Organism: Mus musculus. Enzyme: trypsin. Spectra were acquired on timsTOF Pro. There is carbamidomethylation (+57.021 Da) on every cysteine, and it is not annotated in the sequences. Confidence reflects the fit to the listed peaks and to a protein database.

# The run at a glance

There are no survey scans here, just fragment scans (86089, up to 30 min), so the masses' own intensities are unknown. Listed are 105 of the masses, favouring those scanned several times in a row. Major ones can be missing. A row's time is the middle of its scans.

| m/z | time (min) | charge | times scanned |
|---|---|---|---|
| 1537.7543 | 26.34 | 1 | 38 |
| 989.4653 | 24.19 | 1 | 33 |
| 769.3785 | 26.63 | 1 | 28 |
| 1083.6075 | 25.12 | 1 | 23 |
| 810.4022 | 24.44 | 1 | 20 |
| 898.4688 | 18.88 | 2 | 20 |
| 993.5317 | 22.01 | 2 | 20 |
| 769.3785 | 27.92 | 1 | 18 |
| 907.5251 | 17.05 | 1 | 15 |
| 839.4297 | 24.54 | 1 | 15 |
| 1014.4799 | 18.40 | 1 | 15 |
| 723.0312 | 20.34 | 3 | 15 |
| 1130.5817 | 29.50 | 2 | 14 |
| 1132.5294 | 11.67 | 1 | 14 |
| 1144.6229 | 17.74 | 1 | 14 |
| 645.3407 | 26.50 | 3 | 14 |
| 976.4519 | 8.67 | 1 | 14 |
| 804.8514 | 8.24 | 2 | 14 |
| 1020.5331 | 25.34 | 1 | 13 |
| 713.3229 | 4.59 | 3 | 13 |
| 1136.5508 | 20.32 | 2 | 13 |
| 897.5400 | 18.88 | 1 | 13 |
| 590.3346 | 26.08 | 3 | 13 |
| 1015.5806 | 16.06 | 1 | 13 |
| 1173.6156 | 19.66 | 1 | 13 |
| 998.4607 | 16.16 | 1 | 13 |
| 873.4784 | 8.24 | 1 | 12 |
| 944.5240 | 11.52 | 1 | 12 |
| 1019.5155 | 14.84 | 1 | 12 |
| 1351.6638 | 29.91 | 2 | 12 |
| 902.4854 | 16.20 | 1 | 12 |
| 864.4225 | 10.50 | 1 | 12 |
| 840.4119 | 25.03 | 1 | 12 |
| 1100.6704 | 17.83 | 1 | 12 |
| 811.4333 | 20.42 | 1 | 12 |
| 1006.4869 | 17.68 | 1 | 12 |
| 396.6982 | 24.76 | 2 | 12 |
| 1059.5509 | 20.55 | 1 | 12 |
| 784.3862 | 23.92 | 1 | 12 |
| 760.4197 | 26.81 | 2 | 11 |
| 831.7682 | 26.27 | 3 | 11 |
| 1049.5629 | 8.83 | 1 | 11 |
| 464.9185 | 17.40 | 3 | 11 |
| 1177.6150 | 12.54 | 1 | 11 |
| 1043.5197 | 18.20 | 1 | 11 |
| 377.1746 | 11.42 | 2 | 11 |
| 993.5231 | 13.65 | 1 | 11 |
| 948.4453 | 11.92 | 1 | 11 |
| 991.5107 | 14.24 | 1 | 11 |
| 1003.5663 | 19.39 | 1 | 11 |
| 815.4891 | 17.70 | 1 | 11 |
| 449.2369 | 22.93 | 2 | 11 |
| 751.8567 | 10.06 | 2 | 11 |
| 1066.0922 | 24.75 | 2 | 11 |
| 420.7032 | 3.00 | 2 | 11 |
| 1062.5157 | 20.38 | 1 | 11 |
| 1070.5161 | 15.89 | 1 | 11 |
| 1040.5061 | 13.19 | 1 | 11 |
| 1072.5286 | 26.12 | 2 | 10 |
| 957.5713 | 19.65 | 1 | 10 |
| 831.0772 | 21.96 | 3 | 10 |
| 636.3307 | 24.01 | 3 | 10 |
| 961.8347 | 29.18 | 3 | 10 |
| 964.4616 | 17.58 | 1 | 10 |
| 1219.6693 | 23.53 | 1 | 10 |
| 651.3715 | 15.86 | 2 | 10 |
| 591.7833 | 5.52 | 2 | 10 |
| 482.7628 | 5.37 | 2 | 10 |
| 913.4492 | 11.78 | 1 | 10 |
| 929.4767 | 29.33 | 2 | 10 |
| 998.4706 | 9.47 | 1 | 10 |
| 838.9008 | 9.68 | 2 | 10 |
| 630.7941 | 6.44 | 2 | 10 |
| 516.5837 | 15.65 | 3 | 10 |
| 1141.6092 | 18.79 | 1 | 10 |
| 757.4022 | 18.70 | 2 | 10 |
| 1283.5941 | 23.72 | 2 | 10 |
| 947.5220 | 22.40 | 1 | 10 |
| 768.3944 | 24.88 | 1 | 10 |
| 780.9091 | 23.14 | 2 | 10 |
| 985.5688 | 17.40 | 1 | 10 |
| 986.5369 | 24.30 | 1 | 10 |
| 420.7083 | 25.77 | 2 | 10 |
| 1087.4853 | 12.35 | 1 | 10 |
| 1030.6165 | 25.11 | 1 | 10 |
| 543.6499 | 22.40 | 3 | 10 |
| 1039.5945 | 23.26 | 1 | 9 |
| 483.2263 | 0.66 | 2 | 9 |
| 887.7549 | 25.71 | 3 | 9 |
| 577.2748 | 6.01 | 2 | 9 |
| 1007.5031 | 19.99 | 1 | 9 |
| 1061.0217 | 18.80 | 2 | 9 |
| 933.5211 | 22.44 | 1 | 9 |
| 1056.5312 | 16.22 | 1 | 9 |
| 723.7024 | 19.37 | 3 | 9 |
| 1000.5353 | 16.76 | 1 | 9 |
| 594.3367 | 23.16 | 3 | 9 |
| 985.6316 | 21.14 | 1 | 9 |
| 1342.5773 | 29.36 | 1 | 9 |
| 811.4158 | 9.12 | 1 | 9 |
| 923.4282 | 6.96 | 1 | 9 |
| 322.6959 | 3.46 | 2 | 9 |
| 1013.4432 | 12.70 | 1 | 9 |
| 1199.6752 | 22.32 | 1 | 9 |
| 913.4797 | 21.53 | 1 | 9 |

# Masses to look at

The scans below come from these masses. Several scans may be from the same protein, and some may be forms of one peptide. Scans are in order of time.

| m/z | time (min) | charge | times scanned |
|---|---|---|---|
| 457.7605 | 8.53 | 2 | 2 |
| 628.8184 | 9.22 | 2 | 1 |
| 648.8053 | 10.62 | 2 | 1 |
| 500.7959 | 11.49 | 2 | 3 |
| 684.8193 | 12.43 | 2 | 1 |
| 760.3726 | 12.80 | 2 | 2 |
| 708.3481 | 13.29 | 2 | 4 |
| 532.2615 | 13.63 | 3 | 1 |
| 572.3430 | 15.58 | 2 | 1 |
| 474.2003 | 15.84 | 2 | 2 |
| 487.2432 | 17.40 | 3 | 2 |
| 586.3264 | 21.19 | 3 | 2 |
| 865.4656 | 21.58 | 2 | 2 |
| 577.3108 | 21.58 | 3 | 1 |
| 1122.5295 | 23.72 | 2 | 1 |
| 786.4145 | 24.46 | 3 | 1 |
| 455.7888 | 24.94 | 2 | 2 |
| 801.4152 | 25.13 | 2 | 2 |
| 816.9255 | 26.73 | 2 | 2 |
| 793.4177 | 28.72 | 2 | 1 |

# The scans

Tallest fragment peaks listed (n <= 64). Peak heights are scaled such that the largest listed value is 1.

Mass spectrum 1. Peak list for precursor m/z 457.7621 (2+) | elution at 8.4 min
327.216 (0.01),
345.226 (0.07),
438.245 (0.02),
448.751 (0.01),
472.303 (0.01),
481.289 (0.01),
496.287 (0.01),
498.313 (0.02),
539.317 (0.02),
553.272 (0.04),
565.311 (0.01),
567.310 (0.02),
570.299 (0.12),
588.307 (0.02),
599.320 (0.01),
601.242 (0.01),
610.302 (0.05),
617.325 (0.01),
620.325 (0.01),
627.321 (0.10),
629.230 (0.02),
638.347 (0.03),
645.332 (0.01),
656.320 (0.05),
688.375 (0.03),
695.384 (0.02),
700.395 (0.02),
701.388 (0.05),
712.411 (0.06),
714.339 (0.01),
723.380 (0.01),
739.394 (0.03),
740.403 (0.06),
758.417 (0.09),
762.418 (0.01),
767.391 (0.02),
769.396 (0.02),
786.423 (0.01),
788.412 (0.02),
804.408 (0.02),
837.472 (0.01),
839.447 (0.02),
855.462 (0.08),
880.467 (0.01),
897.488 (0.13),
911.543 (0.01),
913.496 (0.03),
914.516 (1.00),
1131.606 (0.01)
Fragment matches: y(3) +GLR = 345.226, y(5) +QD = 588.307, y(6) +L = 701.388, y(7) +G = 758.417, b(3) +RGL = 327.216, b(5) +QD = 570.299, b(6) +G = 627.321, b(7) +L = 740.403, b(4)-NH3 = 438.245, b(5)-NH3 = 553.272, b(6)-NH3 = 610.302, b(7)-NH3 = 723.380, a(7) = 712.411, precursor-H2O(2+) = 448.751, precursor = 914.516
Best match: RGLQDGLR - 0.99

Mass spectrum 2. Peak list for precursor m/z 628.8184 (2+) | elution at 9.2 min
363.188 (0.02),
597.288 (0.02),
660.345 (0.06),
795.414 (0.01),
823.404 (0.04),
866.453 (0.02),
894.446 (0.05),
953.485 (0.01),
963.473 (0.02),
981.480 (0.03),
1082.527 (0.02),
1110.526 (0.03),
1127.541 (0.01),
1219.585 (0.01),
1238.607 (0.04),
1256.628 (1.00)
Fragment matches: y(3) +SEK = 363.188, y(5) +YA = 597.288, b(5) = 660.345, b(6) +Y = 823.404, b(7) +A = 894.446, b(8) +S = 981.480, b(9) +E = 1110.526, b(8)-H2O = 963.473, a(6) = 795.414, a(7) = 866.453, a(8) = 953.485, a(9) = 1082.527, precursor = 1256.628
Best match: RQFVEYASEK - 0.99

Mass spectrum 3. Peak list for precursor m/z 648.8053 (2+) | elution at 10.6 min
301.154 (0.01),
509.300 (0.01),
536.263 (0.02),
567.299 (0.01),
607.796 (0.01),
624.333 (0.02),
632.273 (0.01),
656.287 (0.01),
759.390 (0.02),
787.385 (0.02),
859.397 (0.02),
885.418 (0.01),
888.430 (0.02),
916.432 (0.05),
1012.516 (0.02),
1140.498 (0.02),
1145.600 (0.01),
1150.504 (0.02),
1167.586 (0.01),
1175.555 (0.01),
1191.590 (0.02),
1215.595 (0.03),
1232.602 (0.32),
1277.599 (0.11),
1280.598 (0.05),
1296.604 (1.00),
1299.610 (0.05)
Fragment matches: y(9) = 1140.498, b(5) = 624.333, b(6) +Y = 787.385, b(7) +E = 916.432, b(9) +M(ox)S = 1150.504, a(6) = 759.390, precursor = 1296.604
Best match: RPPWSYEM(ox)SK - 0.90

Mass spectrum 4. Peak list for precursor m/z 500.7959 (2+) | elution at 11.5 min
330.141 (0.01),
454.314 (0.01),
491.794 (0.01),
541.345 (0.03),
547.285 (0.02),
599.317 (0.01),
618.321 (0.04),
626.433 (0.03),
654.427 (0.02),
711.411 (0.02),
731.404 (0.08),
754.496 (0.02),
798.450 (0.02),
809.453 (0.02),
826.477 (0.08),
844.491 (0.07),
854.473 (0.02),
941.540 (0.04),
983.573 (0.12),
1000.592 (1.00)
Fragment matches: y(5) = 547.285, y(6) +A = 618.321, y(7) +L = 731.404, y(8) +I = 844.491, b(4) = 454.314, b(5) +S = 541.345, b(6) +L = 654.427, b(8) +GD = 826.477, y(3)-NH3 = 330.141, b(8)-NH3 = 809.453, a(6) = 626.433, precursor-H2O(2+) = 491.794, precursor = 1000.592
Best match: RILASLGDR - 0.99

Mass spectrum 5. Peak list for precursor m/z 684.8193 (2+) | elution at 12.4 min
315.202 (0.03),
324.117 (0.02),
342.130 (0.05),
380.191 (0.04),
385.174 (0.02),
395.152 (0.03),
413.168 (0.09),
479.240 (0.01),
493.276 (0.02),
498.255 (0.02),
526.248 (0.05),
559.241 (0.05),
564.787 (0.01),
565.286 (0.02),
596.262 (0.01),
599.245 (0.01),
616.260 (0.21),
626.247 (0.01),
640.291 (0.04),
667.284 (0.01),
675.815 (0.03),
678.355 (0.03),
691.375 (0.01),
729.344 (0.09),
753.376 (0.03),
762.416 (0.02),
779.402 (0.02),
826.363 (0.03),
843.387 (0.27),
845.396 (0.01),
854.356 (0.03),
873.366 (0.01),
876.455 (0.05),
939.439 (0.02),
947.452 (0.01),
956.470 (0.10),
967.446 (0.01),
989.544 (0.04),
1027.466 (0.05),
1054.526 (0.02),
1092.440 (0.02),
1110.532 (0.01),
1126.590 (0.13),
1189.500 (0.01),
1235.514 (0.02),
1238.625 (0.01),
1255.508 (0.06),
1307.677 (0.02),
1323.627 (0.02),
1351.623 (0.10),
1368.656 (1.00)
Fragment matches: y(4) = 559.241, y(5) +G = 616.260, y(6) +I = 729.344, y(7) +N = 843.387, y(8) +I = 956.470, y(10)(2+) +TA = 564.787, b(3) +(pyro)-QET = 342.130, b(4) +A = 413.168, b(5) +I = 526.248, b(6) +N = 640.291, b(7) +I = 753.376, b(9) +GH = 947.452, y(7)-NH3 = 826.363, y(8)-NH3 = 939.439, y(10)-H2O = 1110.532, b(3)-H2O = 324.117, b(4)-H2O = 395.152, a(4) = 385.174, a(5) = 498.255, precursor-H2O(2+) = 675.815
Best match: (pyro)-QETAINIGHSCR - 0.99
Probable co-eluting peptide: IEHLNATFQPAK (2+, m/z 684.87): y(3) = 315.202, b(3) = 380.191, b(4) = 493.276, b(6) = 678.355, y(6) = 691.375, y(7) = 762.416, b(7) = 779.402, y(8) = 876.455, y(9) = 989.544, b(9) = 1054.526, y(10) = 1126.590

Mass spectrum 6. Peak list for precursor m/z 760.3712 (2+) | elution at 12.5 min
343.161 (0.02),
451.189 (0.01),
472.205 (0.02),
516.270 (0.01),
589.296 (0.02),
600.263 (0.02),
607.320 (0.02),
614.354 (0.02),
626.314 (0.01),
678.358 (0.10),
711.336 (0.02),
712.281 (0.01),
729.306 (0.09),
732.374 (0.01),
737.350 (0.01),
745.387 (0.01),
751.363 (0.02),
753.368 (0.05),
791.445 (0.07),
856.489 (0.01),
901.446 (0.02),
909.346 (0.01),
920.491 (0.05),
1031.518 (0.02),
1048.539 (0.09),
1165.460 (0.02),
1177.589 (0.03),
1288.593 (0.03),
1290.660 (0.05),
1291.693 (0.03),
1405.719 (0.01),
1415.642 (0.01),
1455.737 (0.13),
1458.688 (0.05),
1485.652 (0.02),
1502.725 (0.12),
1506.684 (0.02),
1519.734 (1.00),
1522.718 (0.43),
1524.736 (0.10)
Fragment matches: y(5) = 607.320, y(6) +A = 678.358, y(7) +I = 791.445, y(8) +E = 920.491, y(9) +Q = 1048.539, y(10) +E = 1177.589, y(10)(2+) = 589.296, y(11) +L = 1290.660, b(3) +DNL = 343.161, b(4) +E = 472.205, b(5) +Q = 600.263, b(6) +E = 729.306, y(8)-CH4SO = 856.489, y(9)-NH3 = 1031.518, y(9)-NH3(2+) = 516.270, b(6)-NH3 = 712.281, precursor-H2O(2+) = 751.363, precursor = 1519.734
Best match: DNLEQEIAAM(ox)NKK - 0.99

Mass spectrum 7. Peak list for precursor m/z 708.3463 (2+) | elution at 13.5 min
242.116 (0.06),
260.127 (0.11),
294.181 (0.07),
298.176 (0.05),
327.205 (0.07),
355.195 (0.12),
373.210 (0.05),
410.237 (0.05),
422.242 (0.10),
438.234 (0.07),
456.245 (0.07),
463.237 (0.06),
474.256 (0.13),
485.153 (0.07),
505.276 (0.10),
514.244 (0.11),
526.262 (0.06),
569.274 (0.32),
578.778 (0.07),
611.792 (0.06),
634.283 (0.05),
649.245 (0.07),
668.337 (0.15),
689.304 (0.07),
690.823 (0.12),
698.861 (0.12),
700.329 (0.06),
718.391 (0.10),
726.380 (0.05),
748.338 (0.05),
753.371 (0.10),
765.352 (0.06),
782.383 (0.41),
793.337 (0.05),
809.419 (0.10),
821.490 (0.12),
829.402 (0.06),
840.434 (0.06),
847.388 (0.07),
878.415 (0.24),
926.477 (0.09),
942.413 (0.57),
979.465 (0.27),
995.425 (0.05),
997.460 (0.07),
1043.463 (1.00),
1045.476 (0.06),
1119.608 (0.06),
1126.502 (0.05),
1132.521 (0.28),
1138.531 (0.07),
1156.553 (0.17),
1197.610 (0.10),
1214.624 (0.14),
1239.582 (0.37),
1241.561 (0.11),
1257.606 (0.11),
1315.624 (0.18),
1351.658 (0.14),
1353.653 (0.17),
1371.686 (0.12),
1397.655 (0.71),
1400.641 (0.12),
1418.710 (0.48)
Fragment matches: y(2) +FK = 294.181, y(3) +Q = 422.242, y(4) +M(ox) = 569.274, y(5) +V = 668.337, y(6) +N = 782.383, y(7) +C = 942.413, y(8) +T = 1043.463, y(9) +L = 1156.553, y(9)(2+) = 578.778, y(10) +T = 1257.606, b(3) +TGT = 260.127, b(4) +L = 373.210, b(5) +T = 474.256, b(6) +C = 634.283, b(7) +N = 748.338, b(8) +V = 847.388, y(4)-CH4SO = 505.276, y(6)-CH4SO = 718.391, y(6)-NH3 = 765.352, y(7)-CH4SO = 878.415, y(8)-CH4SO = 979.465, y(9)-H2O = 1138.531, y(10)-H2O = 1239.582, b(3)-H2O = 242.116, b(4)-H2O = 355.195, b(5)-H2O = 456.245, b(8)-H2O = 829.402
Best match: TGTLTCNVM(ox)QFK - 0.90

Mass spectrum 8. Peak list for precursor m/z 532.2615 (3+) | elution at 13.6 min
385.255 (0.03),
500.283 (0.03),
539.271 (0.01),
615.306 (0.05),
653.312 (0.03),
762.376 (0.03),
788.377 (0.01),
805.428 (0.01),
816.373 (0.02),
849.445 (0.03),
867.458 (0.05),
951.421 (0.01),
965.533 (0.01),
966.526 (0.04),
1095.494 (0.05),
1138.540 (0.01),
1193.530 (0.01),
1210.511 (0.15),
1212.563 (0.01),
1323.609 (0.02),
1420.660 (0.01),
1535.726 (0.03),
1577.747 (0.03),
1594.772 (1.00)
Fragment matches: y(3) +IPR = 385.255, y(4) +D = 500.283, y(5) +D = 615.306, y(6) +F = 762.376, b(8) = 1095.494, b(9) +D = 1210.511, b(10) +I = 1323.609, b(11) +P = 1420.660, b(4)-NH3 = 539.271, b(5)-NH3 = 653.312, b(6)-NH3 = 816.373, precursor = 1594.772
Best match: RRNENYFDDIPR - 0.99

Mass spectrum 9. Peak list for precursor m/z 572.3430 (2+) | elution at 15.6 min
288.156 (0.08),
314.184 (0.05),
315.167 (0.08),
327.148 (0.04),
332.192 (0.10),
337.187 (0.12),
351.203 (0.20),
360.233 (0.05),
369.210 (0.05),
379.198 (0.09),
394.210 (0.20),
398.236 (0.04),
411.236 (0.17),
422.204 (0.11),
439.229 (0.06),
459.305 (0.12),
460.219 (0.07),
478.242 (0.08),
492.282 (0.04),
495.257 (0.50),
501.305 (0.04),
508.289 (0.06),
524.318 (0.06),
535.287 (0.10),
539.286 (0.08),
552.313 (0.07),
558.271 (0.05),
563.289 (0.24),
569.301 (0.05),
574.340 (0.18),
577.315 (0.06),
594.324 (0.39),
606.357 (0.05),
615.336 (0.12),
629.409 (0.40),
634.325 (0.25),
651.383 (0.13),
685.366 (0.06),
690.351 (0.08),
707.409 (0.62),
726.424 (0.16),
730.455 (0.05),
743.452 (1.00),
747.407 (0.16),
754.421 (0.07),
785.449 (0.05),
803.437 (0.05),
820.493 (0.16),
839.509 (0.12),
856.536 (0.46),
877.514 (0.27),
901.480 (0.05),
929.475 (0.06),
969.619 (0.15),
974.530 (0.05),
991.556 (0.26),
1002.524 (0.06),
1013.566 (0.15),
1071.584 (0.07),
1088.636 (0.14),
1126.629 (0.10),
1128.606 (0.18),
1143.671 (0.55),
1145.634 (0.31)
Fragment matches: y(3) +GRK = 360.233, y(4) +V = 459.305, y(6) +GL = 629.409, y(7) +N = 743.452, y(8) +I = 856.536, y(9) +L = 969.619, b(3) +SSL = 288.156, y(7)-NH3 = 726.424, y(8)-NH3 = 839.509
Best match: SSLINGLVGRK - 0.99
Probable co-eluting peptide: GPNGLLVYQGK (2+, m/z 573.32): y(3) = 332.192, b(5) = 439.229, y(4) = 495.257, b(6) = 552.313, y(5) = 594.324, b(7) = 651.383, y(6) = 707.409, y(7) = 820.493, y(8) = 877.514, y(9) = 991.556

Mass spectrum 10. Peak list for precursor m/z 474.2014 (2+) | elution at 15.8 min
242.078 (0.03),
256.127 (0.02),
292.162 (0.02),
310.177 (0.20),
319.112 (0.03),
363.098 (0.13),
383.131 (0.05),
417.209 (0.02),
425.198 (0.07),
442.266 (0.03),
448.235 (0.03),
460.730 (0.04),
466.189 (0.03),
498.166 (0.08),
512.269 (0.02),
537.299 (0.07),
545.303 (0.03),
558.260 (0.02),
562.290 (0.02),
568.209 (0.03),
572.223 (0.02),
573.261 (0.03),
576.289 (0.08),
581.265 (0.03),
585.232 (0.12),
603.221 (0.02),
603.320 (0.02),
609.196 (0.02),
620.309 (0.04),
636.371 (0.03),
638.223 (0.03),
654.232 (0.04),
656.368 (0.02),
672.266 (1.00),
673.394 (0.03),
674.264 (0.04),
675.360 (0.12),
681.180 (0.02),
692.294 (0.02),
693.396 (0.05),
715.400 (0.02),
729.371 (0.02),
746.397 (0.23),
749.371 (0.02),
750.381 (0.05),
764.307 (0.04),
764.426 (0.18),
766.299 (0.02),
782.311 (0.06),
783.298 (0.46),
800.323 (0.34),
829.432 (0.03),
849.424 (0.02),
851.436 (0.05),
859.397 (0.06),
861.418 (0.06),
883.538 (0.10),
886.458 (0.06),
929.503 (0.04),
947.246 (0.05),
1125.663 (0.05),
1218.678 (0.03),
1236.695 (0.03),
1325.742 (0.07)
Fragment matches: y(2) +YK = 310.177, y(3) +D = 425.198, y(4) +C = 585.232, y(5) +S = 672.266, y(6) +Q = 800.323, b(5) = 638.223, y(4)-NH3 = 568.209, y(6)-H2O = 782.311, y(6)-NH3 = 783.298, internal-SCD = 363.098
Best match: FQSCDYK - 0.99

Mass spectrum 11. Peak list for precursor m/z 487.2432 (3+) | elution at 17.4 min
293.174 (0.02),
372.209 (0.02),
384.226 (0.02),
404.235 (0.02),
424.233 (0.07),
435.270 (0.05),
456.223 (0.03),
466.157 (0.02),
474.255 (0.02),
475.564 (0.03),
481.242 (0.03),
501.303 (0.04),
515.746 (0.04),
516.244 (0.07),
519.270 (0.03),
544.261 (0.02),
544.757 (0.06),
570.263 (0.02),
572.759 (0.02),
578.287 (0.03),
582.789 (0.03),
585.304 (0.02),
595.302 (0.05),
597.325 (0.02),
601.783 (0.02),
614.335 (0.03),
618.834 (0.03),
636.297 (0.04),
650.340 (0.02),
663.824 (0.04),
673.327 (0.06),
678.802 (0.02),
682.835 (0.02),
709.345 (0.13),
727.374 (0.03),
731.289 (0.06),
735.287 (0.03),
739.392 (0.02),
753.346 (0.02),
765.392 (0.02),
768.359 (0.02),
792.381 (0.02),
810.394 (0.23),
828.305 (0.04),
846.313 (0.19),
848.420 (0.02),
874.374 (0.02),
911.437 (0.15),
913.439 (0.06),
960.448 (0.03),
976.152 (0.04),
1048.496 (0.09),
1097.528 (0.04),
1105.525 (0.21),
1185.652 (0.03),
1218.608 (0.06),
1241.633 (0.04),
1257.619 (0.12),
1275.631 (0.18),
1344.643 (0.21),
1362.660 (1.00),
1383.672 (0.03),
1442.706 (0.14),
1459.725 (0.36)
Fragment matches: y(3) +FLR = 435.270, y(4) +C = 595.302, y(5) +N = 709.345, y(6) +T = 810.394, y(7) +T = 911.437, y(7)(2+) = 456.223, y(8) +H = 1048.496, y(9) +G = 1105.525, y(10) +I = 1218.608, y(11) +G = 1275.631, y(12) +S = 1362.660, y(6)-H2O = 792.381, y(8)-H2O(2+) = 515.746, y(8)-NH3(2+) = 516.244, y(9)-H2O(2+) = 544.261, y(9)-NH3(2+) = 544.757, y(11)-H2O = 1257.619, y(12)-H2O = 1344.643, y(12)-NH3(2+) = 673.327, precursor-H2O(3+) = 481.242
Best match: PSGIGHTTNCFLR - 0.99

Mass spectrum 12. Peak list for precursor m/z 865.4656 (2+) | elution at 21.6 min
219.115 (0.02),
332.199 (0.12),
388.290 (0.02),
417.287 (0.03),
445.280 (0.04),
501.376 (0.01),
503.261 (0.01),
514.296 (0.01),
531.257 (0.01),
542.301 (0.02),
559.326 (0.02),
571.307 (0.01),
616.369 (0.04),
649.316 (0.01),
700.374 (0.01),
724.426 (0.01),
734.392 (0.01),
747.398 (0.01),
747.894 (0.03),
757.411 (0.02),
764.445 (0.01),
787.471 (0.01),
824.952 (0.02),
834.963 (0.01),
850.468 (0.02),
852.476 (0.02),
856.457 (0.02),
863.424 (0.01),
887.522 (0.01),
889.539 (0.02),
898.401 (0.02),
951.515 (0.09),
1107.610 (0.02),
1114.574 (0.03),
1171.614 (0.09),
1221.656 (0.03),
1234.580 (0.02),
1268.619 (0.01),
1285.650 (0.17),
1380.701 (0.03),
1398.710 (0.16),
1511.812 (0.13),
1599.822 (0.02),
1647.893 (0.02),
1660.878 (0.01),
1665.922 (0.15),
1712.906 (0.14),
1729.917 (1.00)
Fragment matches: y(3) +LKK = 388.290, y(4) +L = 501.376, y(7) +SM(ox)D = 850.468, y(8) +T = 951.515, y(9) +Y = 1114.574, y(10) +G = 1171.614, y(11) +N = 1285.650, y(12) +I = 1398.710, y(13) +L = 1511.812, b(2) +AF = 219.115, b(3) +L = 332.199, b(4) +I = 445.280, b(5) +N = 559.326, y(8)-CH4SO = 887.522, y(10)-CH4SO = 1107.610, y(11)-NH3 = 1268.619, y(12)-H2O = 1380.701, y(13)-H2O(2+) = 747.398, y(13)-NH3(2+) = 747.894, b(5)-NH3 = 542.301, b(8)-NH3 = 863.424, a(4) = 417.287, precursor-H2O(2+) = 856.457, precursor = 1729.917
Best match: AFLINGYTSM(ox)DLLKK - 0.99

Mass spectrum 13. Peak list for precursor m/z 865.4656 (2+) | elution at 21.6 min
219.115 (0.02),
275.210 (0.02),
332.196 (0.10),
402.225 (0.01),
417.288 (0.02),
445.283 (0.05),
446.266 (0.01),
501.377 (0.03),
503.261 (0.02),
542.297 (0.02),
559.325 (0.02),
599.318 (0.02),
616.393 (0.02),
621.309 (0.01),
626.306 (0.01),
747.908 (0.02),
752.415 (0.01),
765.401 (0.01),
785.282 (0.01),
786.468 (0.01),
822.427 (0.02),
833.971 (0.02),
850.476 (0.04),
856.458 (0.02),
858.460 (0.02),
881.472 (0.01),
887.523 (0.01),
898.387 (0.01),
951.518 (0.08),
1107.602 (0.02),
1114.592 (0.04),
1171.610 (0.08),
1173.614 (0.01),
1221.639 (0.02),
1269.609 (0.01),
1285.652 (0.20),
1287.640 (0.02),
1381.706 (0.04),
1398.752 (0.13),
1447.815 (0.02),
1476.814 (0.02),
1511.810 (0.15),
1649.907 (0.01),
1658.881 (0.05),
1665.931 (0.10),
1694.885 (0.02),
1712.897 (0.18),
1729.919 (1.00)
Same precursor as scan 12 and at about the same time. Shared peaks include scan 12's b(5), y(4), y(7), y(8), y(9), y(10), y(11) and y(13).
Fragment matches: y(2) +KK = 275.210, y(4) +LL = 501.377, y(5) +D = 616.393, y(7) +SM(ox) = 850.476, y(8) +T = 951.518, y(9) +Y = 1114.592, y(10) +G = 1171.610, y(11) +N = 1285.652, y(12) +I = 1398.752, y(13) +L = 1511.810, y(14) +F = 1658.881, b(2) +AF = 219.115, b(3) +L = 332.196, b(4) +I = 445.283, b(5) +N = 559.325, y(8)-CH4SO = 887.523, y(10)-CH4SO = 1107.602, y(12)-NH3 = 1381.706, y(13)-CH4SO = 1447.815, y(13)-NH3(2+) = 747.908, b(5)-NH3 = 542.297, b(6)-NH3 = 599.318, a(4) = 417.288, precursor-H2O(2+) = 856.458, precursor = 1729.919
Best match: AFLINGYTSM(ox)DLLKK - 0.99

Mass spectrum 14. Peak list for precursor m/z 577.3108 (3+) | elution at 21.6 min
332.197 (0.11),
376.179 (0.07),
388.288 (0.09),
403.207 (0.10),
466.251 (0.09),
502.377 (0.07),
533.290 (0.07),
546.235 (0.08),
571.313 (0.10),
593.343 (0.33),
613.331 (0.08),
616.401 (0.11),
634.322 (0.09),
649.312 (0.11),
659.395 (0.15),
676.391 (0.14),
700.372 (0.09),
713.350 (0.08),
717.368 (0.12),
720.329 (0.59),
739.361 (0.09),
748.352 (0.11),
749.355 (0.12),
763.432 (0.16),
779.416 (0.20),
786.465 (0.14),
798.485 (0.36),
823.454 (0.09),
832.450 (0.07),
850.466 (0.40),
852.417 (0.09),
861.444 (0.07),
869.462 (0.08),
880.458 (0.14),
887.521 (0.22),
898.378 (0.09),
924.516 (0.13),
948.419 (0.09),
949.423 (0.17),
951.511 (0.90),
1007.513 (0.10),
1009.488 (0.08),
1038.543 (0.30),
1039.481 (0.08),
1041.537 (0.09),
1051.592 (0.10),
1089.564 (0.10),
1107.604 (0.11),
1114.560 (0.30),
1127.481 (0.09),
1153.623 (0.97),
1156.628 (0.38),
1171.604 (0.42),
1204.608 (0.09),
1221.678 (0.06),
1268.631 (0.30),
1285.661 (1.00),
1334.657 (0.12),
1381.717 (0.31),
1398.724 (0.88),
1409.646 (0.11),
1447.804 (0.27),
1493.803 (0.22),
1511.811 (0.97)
The same neutral mass as scan 12, at another charge and at about the same time. Recurring here: that scan's y(3), y(7), y(8), y(9), y(10), y(11), y(12) and y(13).
Fragment matches: y(3) +LKK = 388.288, y(5) +DL = 616.401, y(6) +M(ox) = 763.432, y(7) +S = 850.466, y(8) +T = 951.511, y(9) +Y = 1114.560, y(10) +G = 1171.604, y(11) +N = 1285.661, y(12) +I = 1398.724, y(13) +L = 1511.811, b(3) +AFL = 332.197, b(7) = 779.416, b(8) +T = 880.458, y(7)-CH4SO = 786.465, y(7)-H2O = 832.450, y(8)-CH4SO = 887.521, y(10)-CH4SO = 1107.604, y(11)-NH3 = 1268.631, y(11)-H2O(2+) = 634.322, y(12)-NH3 = 1381.717, y(13)-CH4SO = 1447.804, y(13)-H2O = 1493.803, precursor-H2O(3+) = 571.313
Best match: AFLINGYTSM(ox)DLLKK - 0.99

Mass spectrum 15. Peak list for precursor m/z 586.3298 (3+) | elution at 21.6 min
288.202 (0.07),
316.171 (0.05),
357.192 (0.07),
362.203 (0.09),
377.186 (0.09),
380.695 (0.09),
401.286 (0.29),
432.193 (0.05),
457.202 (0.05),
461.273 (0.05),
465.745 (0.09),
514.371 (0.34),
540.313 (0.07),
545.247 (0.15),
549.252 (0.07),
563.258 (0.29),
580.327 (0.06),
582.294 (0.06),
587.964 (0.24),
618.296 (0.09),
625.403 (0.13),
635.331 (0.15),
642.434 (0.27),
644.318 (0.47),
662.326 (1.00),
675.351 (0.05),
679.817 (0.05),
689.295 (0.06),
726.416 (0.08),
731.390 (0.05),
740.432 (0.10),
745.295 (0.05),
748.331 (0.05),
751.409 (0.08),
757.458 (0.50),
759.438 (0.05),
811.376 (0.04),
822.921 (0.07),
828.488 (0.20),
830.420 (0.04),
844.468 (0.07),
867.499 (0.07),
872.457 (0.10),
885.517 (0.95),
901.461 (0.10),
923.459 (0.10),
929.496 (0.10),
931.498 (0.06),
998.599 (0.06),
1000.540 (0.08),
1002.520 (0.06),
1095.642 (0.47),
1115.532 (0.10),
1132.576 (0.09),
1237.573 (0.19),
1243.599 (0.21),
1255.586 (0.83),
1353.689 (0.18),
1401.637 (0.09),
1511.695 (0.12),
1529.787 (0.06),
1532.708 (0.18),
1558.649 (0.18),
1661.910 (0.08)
Fragment matches: y(2) +LR = 288.202, y(3) +L = 401.286, y(4) +I = 514.371, y(5) +Q = 642.434, y(6) +D = 757.458, y(7) +A = 828.488, y(8) +G = 885.517, y(9) +L = 998.599, y(10) +P = 1095.642, b(6) = 563.258, b(7) +V = 662.326, b(9) +PL = 872.457, b(10) +G = 929.496, b(11) +A = 1000.540, b(12) +D = 1115.532, b(13) +Q = 1243.599, y(5)-NH3 = 625.403, y(6)-NH3 = 740.432, y(8)-H2O = 867.499, b(6)-H2O = 545.247, b(7)-H2O = 644.318, a(9) = 844.468, precursor-H2O(3+) = 580.327
Best match: LD(-h2o)GHGTVPLGADQILLR - 0.45 or LDGHGT(-h2o)VPLGADQILLR - 0.40
Positional isomers that this scan does not fully resolve.

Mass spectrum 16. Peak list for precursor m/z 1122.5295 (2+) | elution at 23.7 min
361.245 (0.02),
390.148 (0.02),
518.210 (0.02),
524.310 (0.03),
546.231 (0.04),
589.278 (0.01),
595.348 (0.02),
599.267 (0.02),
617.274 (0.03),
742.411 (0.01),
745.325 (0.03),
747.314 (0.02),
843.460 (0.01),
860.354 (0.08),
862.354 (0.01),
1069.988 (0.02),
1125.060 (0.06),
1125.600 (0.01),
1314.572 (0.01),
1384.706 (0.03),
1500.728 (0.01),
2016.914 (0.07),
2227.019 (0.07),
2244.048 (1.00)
Fragment matches: y(3) +ITK = 361.245, y(4) +Y = 524.310, y(5) +A = 595.348, y(6) +F = 742.411, y(7) +T = 843.460, y(12) = 1384.706, y(18) = 2016.914, b(5) = 546.231, b(6) +A = 617.274, b(7) +Q = 745.325, b(8) +D = 860.354, b(12) = 1314.572, b(6)-H2O = 599.267, a(6) = 589.278, precursor = 2244.048
Best match: NISCAAQDPEDLSTFAYITK - 0.99

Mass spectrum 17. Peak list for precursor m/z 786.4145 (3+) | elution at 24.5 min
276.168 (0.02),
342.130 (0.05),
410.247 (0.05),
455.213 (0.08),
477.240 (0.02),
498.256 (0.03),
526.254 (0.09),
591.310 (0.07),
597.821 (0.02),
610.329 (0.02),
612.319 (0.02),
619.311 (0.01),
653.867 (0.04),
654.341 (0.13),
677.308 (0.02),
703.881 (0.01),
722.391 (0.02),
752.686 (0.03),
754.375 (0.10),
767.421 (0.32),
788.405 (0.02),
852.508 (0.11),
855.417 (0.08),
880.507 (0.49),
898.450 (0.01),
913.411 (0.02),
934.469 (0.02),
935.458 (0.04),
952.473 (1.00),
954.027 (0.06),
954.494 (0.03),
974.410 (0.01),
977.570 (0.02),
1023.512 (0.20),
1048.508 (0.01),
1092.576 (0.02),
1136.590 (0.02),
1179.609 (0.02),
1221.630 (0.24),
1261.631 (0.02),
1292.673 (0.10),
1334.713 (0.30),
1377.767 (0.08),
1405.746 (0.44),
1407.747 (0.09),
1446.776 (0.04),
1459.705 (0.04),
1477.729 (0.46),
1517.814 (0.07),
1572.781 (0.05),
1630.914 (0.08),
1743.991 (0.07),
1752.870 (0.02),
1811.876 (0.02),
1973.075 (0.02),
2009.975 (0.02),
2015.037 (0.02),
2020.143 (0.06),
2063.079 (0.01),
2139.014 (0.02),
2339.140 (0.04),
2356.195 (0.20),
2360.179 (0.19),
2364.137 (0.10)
Fragment matches: y(2) +TR = 276.168, y(5) +SLD = 591.310, y(6) +Y = 754.375, y(7) +T = 855.417, y(8) +P = 952.473, y(9) +A = 1023.512, y(10) +L = 1136.590, y(13) +PDE = 1477.729, b(4) = 410.247, b(6) +PM(ox) = 654.341, b(7) +L = 767.421, b(8) +I = 880.507, b(9) +P = 977.570, b(10) +D = 1092.576, b(11) +E = 1221.630, b(12) +L = 1334.713, b(13) +A = 1405.746, y(8)-H2O = 934.469, y(8)-NH3 = 935.458, y(13)-H2O = 1459.705, y(14)-H2O = 1572.781, a(8) = 852.508, internal-PDE = 342.130, internal-IPDE = 455.213, internal-PDELA = 526.254
Best match: GRPVPM(ox)LIPDELAPTYSLDTR - 0.99

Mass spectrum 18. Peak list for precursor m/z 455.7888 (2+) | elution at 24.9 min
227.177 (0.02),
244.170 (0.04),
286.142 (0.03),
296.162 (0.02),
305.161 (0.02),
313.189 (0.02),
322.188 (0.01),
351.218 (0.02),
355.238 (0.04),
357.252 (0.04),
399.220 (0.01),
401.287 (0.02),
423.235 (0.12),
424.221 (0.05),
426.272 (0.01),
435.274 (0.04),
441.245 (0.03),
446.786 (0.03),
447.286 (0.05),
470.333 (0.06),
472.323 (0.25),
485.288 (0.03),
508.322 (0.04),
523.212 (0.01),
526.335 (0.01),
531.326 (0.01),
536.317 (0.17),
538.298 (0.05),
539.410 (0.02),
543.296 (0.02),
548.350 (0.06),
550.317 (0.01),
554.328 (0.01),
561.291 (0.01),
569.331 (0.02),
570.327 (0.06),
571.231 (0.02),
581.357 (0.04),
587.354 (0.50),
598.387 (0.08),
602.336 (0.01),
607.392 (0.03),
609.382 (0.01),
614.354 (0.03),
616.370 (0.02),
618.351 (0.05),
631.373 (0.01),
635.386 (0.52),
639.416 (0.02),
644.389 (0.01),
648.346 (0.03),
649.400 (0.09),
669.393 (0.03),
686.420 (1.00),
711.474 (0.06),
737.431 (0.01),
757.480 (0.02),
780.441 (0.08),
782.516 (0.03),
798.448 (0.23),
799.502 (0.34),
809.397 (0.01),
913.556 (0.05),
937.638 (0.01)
Fragment matches: y(2) +PK = 244.170, y(3) +L = 357.252, y(4) +L = 470.333, y(5) +Q = 598.387, y(6) +I = 711.474, y(7) +A = 782.516, b(3) +QAI = 313.189, b(4) +Q = 441.245, b(5) +L = 554.328, y(5)-NH3 = 581.357, b(3)-NH3 = 296.162, b(4)-H2O = 423.235, b(4)-NH3 = 424.221, b(5)-H2O = 536.317, b(6)-H2O = 649.400, a(5) = 526.335, precursor-H2O(2+) = 446.786
Best match: QAIQLLPK - 0.99

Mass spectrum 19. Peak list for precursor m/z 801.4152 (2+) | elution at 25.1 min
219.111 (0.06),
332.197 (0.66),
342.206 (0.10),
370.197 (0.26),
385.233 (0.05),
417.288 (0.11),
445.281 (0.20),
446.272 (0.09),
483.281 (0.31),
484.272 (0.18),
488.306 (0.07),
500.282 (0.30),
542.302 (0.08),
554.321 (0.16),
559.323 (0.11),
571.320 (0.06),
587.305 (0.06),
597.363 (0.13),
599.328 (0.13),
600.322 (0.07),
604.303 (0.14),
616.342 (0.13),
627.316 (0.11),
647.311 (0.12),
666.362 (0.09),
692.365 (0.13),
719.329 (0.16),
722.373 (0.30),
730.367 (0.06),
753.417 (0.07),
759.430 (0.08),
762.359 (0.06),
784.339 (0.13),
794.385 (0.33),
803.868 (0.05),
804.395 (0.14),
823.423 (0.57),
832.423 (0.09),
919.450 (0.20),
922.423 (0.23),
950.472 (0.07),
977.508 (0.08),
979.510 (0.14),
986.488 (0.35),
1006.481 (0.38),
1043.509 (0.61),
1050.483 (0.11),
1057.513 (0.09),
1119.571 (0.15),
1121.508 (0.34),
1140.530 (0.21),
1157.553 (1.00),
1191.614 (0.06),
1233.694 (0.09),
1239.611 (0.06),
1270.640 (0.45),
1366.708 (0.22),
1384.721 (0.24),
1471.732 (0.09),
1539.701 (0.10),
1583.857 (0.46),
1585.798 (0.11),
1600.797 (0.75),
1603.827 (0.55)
Relative to scan 14, the neutral mass is about 128.09 Da lighter. Recurring here: scan 14's b(3). Moved by the same mass: scan 14's y(5) to 488.306 (y(4) here), y(7) to 722.373 (y(6) here), y(8) to 823.423 (y(7) here), y(9) to 986.488 (y(8) here), y(10) to 1043.509 (y(9) here).
Fragment matches: y(4) = 488.306, y(6) +SM(ox) = 722.373, y(7) +T = 823.423, y(8) +Y = 986.488, y(9) +G = 1043.509, y(10) +N = 1157.553, y(11) +I = 1270.640, y(12)(2+) +L = 692.365, b(2) +AF = 219.111, b(3) +L = 332.197, b(4) +I = 445.281, b(5) +N = 559.323, b(6) +G = 616.342, y(7)-CH4SO = 759.430, y(9)-CH4SO = 979.510, y(10)-NH3 = 1140.530, y(11)-NH3(2+) = 627.316, y(12)-NH3 = 1366.708, b(5)-NH3 = 542.302, b(9)-NH3 = 950.472, a(4) = 417.288
Best match: AFLINGYTSM(ox)DLLK - 0.99
Probable co-eluting peptide: LAVEALSSLDGDLSGR (2+, m/z 801.92): b(6) = 597.363, y(6) = 604.303, y(7) = 719.329, y(9) = 919.450, y(10) = 1006.481, y(11) = 1119.571

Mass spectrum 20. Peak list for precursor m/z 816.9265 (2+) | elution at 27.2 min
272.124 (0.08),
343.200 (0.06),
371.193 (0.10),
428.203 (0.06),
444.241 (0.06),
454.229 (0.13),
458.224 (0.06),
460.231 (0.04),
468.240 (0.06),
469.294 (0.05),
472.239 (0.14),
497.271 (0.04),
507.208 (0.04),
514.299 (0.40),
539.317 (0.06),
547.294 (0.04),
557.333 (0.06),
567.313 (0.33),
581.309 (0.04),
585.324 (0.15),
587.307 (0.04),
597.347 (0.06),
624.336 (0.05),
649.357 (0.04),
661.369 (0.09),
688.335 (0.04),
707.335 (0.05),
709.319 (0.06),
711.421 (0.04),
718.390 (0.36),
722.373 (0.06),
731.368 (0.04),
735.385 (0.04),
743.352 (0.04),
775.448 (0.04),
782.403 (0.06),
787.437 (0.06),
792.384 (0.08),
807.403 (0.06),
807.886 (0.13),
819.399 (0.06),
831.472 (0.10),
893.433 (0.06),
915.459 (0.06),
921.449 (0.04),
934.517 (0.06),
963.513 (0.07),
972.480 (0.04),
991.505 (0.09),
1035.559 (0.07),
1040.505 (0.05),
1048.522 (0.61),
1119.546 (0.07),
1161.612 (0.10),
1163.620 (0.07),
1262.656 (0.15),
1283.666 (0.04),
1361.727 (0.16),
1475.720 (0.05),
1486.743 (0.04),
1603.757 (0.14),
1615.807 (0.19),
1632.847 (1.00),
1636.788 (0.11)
Fragment matches: y(5) = 514.299, y(6) +F = 661.369, y(7) +G = 718.390, y(8) +I = 831.472, y(9) +C = 991.505, y(10) +G = 1048.522, y(11) +I = 1161.612, y(11)(2+) = 581.309, y(12) +T = 1262.656, y(13) +V = 1361.727, b(3) +DGV = 272.124, b(4) +V = 371.193, b(5) +T = 472.239, b(6) +I = 585.324, b(9) +GCI = 915.459, b(10) +G = 972.480, b(11) +F = 1119.546, b(15) = 1486.743, y(5)-NH3 = 497.271, b(5)-H2O = 454.229, b(6)-H2O = 567.313, b(7)-H2O = 624.336, a(4) = 343.200, a(6) = 557.333, precursor = 1632.847
Best match: DGVVTIGCIGFPNVGK - 0.99

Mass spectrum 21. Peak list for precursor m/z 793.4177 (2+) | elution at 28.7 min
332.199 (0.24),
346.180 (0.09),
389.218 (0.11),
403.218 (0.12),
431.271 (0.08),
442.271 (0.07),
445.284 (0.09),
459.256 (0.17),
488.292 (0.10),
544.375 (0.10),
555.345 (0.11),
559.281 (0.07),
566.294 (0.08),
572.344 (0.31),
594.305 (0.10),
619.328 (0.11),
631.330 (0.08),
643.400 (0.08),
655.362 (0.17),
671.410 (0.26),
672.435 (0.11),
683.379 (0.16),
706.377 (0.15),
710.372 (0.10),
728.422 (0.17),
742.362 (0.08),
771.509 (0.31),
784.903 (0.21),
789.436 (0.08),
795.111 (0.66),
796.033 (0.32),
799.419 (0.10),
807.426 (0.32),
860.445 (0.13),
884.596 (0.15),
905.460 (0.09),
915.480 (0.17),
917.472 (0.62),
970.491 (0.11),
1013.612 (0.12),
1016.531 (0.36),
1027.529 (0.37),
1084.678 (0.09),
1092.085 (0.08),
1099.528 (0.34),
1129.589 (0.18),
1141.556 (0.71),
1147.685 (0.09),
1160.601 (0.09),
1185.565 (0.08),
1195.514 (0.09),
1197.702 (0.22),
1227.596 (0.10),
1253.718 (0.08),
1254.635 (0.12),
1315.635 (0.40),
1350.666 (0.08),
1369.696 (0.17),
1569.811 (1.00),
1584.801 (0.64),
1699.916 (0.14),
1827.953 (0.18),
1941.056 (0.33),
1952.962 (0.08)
Relative to scan 19, this peptide measures about 16.00 Da lighter. The peaks in common include scan 19's b(3) and b(4). Moved by the same mass: that scan's y(6) to 706.377, y(7) to 807.426, y(8) to 970.491, y(9) to 1027.529, y(10) to 1141.556.
Fragment matches: y(6) = 706.377, y(7) +T = 807.426, y(8) +Y = 970.491, y(9) +G = 1027.529, y(10) +N = 1141.556, y(11) +I = 1254.635, b(3) +AFL = 332.199, b(4) +I = 445.284, precursor-NH3(2+) = 784.903
Best match: AFLINGYTSMDLLK - 0.90

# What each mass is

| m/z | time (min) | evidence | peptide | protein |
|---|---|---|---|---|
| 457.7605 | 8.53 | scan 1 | RGLQDGLR | Gnl1 |
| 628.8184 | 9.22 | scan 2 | RQFVEYASEK | Mfn2 |
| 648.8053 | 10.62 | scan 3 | RPPWSYEM(ox)SK | Gnl1 |
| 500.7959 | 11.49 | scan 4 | RILASLGDR | Anks1b |
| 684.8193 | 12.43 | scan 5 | (pyro)-QETAINIGHSCR | Atp8a1 |
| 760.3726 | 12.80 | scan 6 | DNLEQEIAAM(ox)NKK | Mfn2 |
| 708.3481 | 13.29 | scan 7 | TGTLTCNVM(ox)QFK | Atp8a1 |
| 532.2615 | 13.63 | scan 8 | RRNENYFDDIPR | Anks1b |
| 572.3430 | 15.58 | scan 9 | SSLINGLVGRK | Gnl1 |
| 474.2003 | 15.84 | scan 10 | FQSCDYK | Anks1b |
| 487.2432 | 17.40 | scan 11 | PSGIGHTTNCFLR | Mfn2 |
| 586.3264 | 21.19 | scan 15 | LD(-h2o)GHGTVPLGADQILLR (site uncertain) | Atp8a1 |
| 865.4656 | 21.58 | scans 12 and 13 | AFLINGYTSM(ox)DLLKK | Anks1b |
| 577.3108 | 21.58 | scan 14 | AFLINGYTSM(ox)DLLKK | Anks1b |
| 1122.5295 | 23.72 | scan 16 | NISCAAQDPEDLSTFAYITK | Anks1b |
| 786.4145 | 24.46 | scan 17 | GRPVPM(ox)LIPDELAPTYSLDTR | Eml2 (or a close relative) |
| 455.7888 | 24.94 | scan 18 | QAIQLLPK | Anks1b |
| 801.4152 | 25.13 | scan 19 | AFLINGYTSM(ox)DLLK | Anks1b |
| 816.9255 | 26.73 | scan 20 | DGVVTIGCIGFPNVGK | Gnl1 |
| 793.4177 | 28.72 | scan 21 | AFLINGYTSMDLLK | Anks1b |

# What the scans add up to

- Scans 1, 3, 9 and 20: 4 peptides of Guanine nucleotide-binding protein-like 1 (Gnl1, P36916). These scans cover residues 24-31, 132-141 and 358-384 of its 607 residues.
- Scans 2, 6 and 11: 3 peptides of Mitofusin-2 (Mfn2, Q80U63). These scans cover residues 123-135, 663-672 and 708-720 of its 757 residues.
- Scans 4, 8, 10, 12, 13, 14, 16, 18, 19 and 21: 7 peptides of Ankyrin repeat and sterile alpha motif domain-containing protein 1B (Anks1b, Q8BIZ1). These scans cover residues 867-874, 903-917, 937-945, 1001-1012, 1056-1062 and 1131-1150 of its 1259 residues.
- Scans 5, 7 and 15: 3 peptides of Phospholipid-transporting ATPase IA (Atp8a1, P70704). These scans cover residues 237-253, 411-422 and 689-700 of its 1164 residues.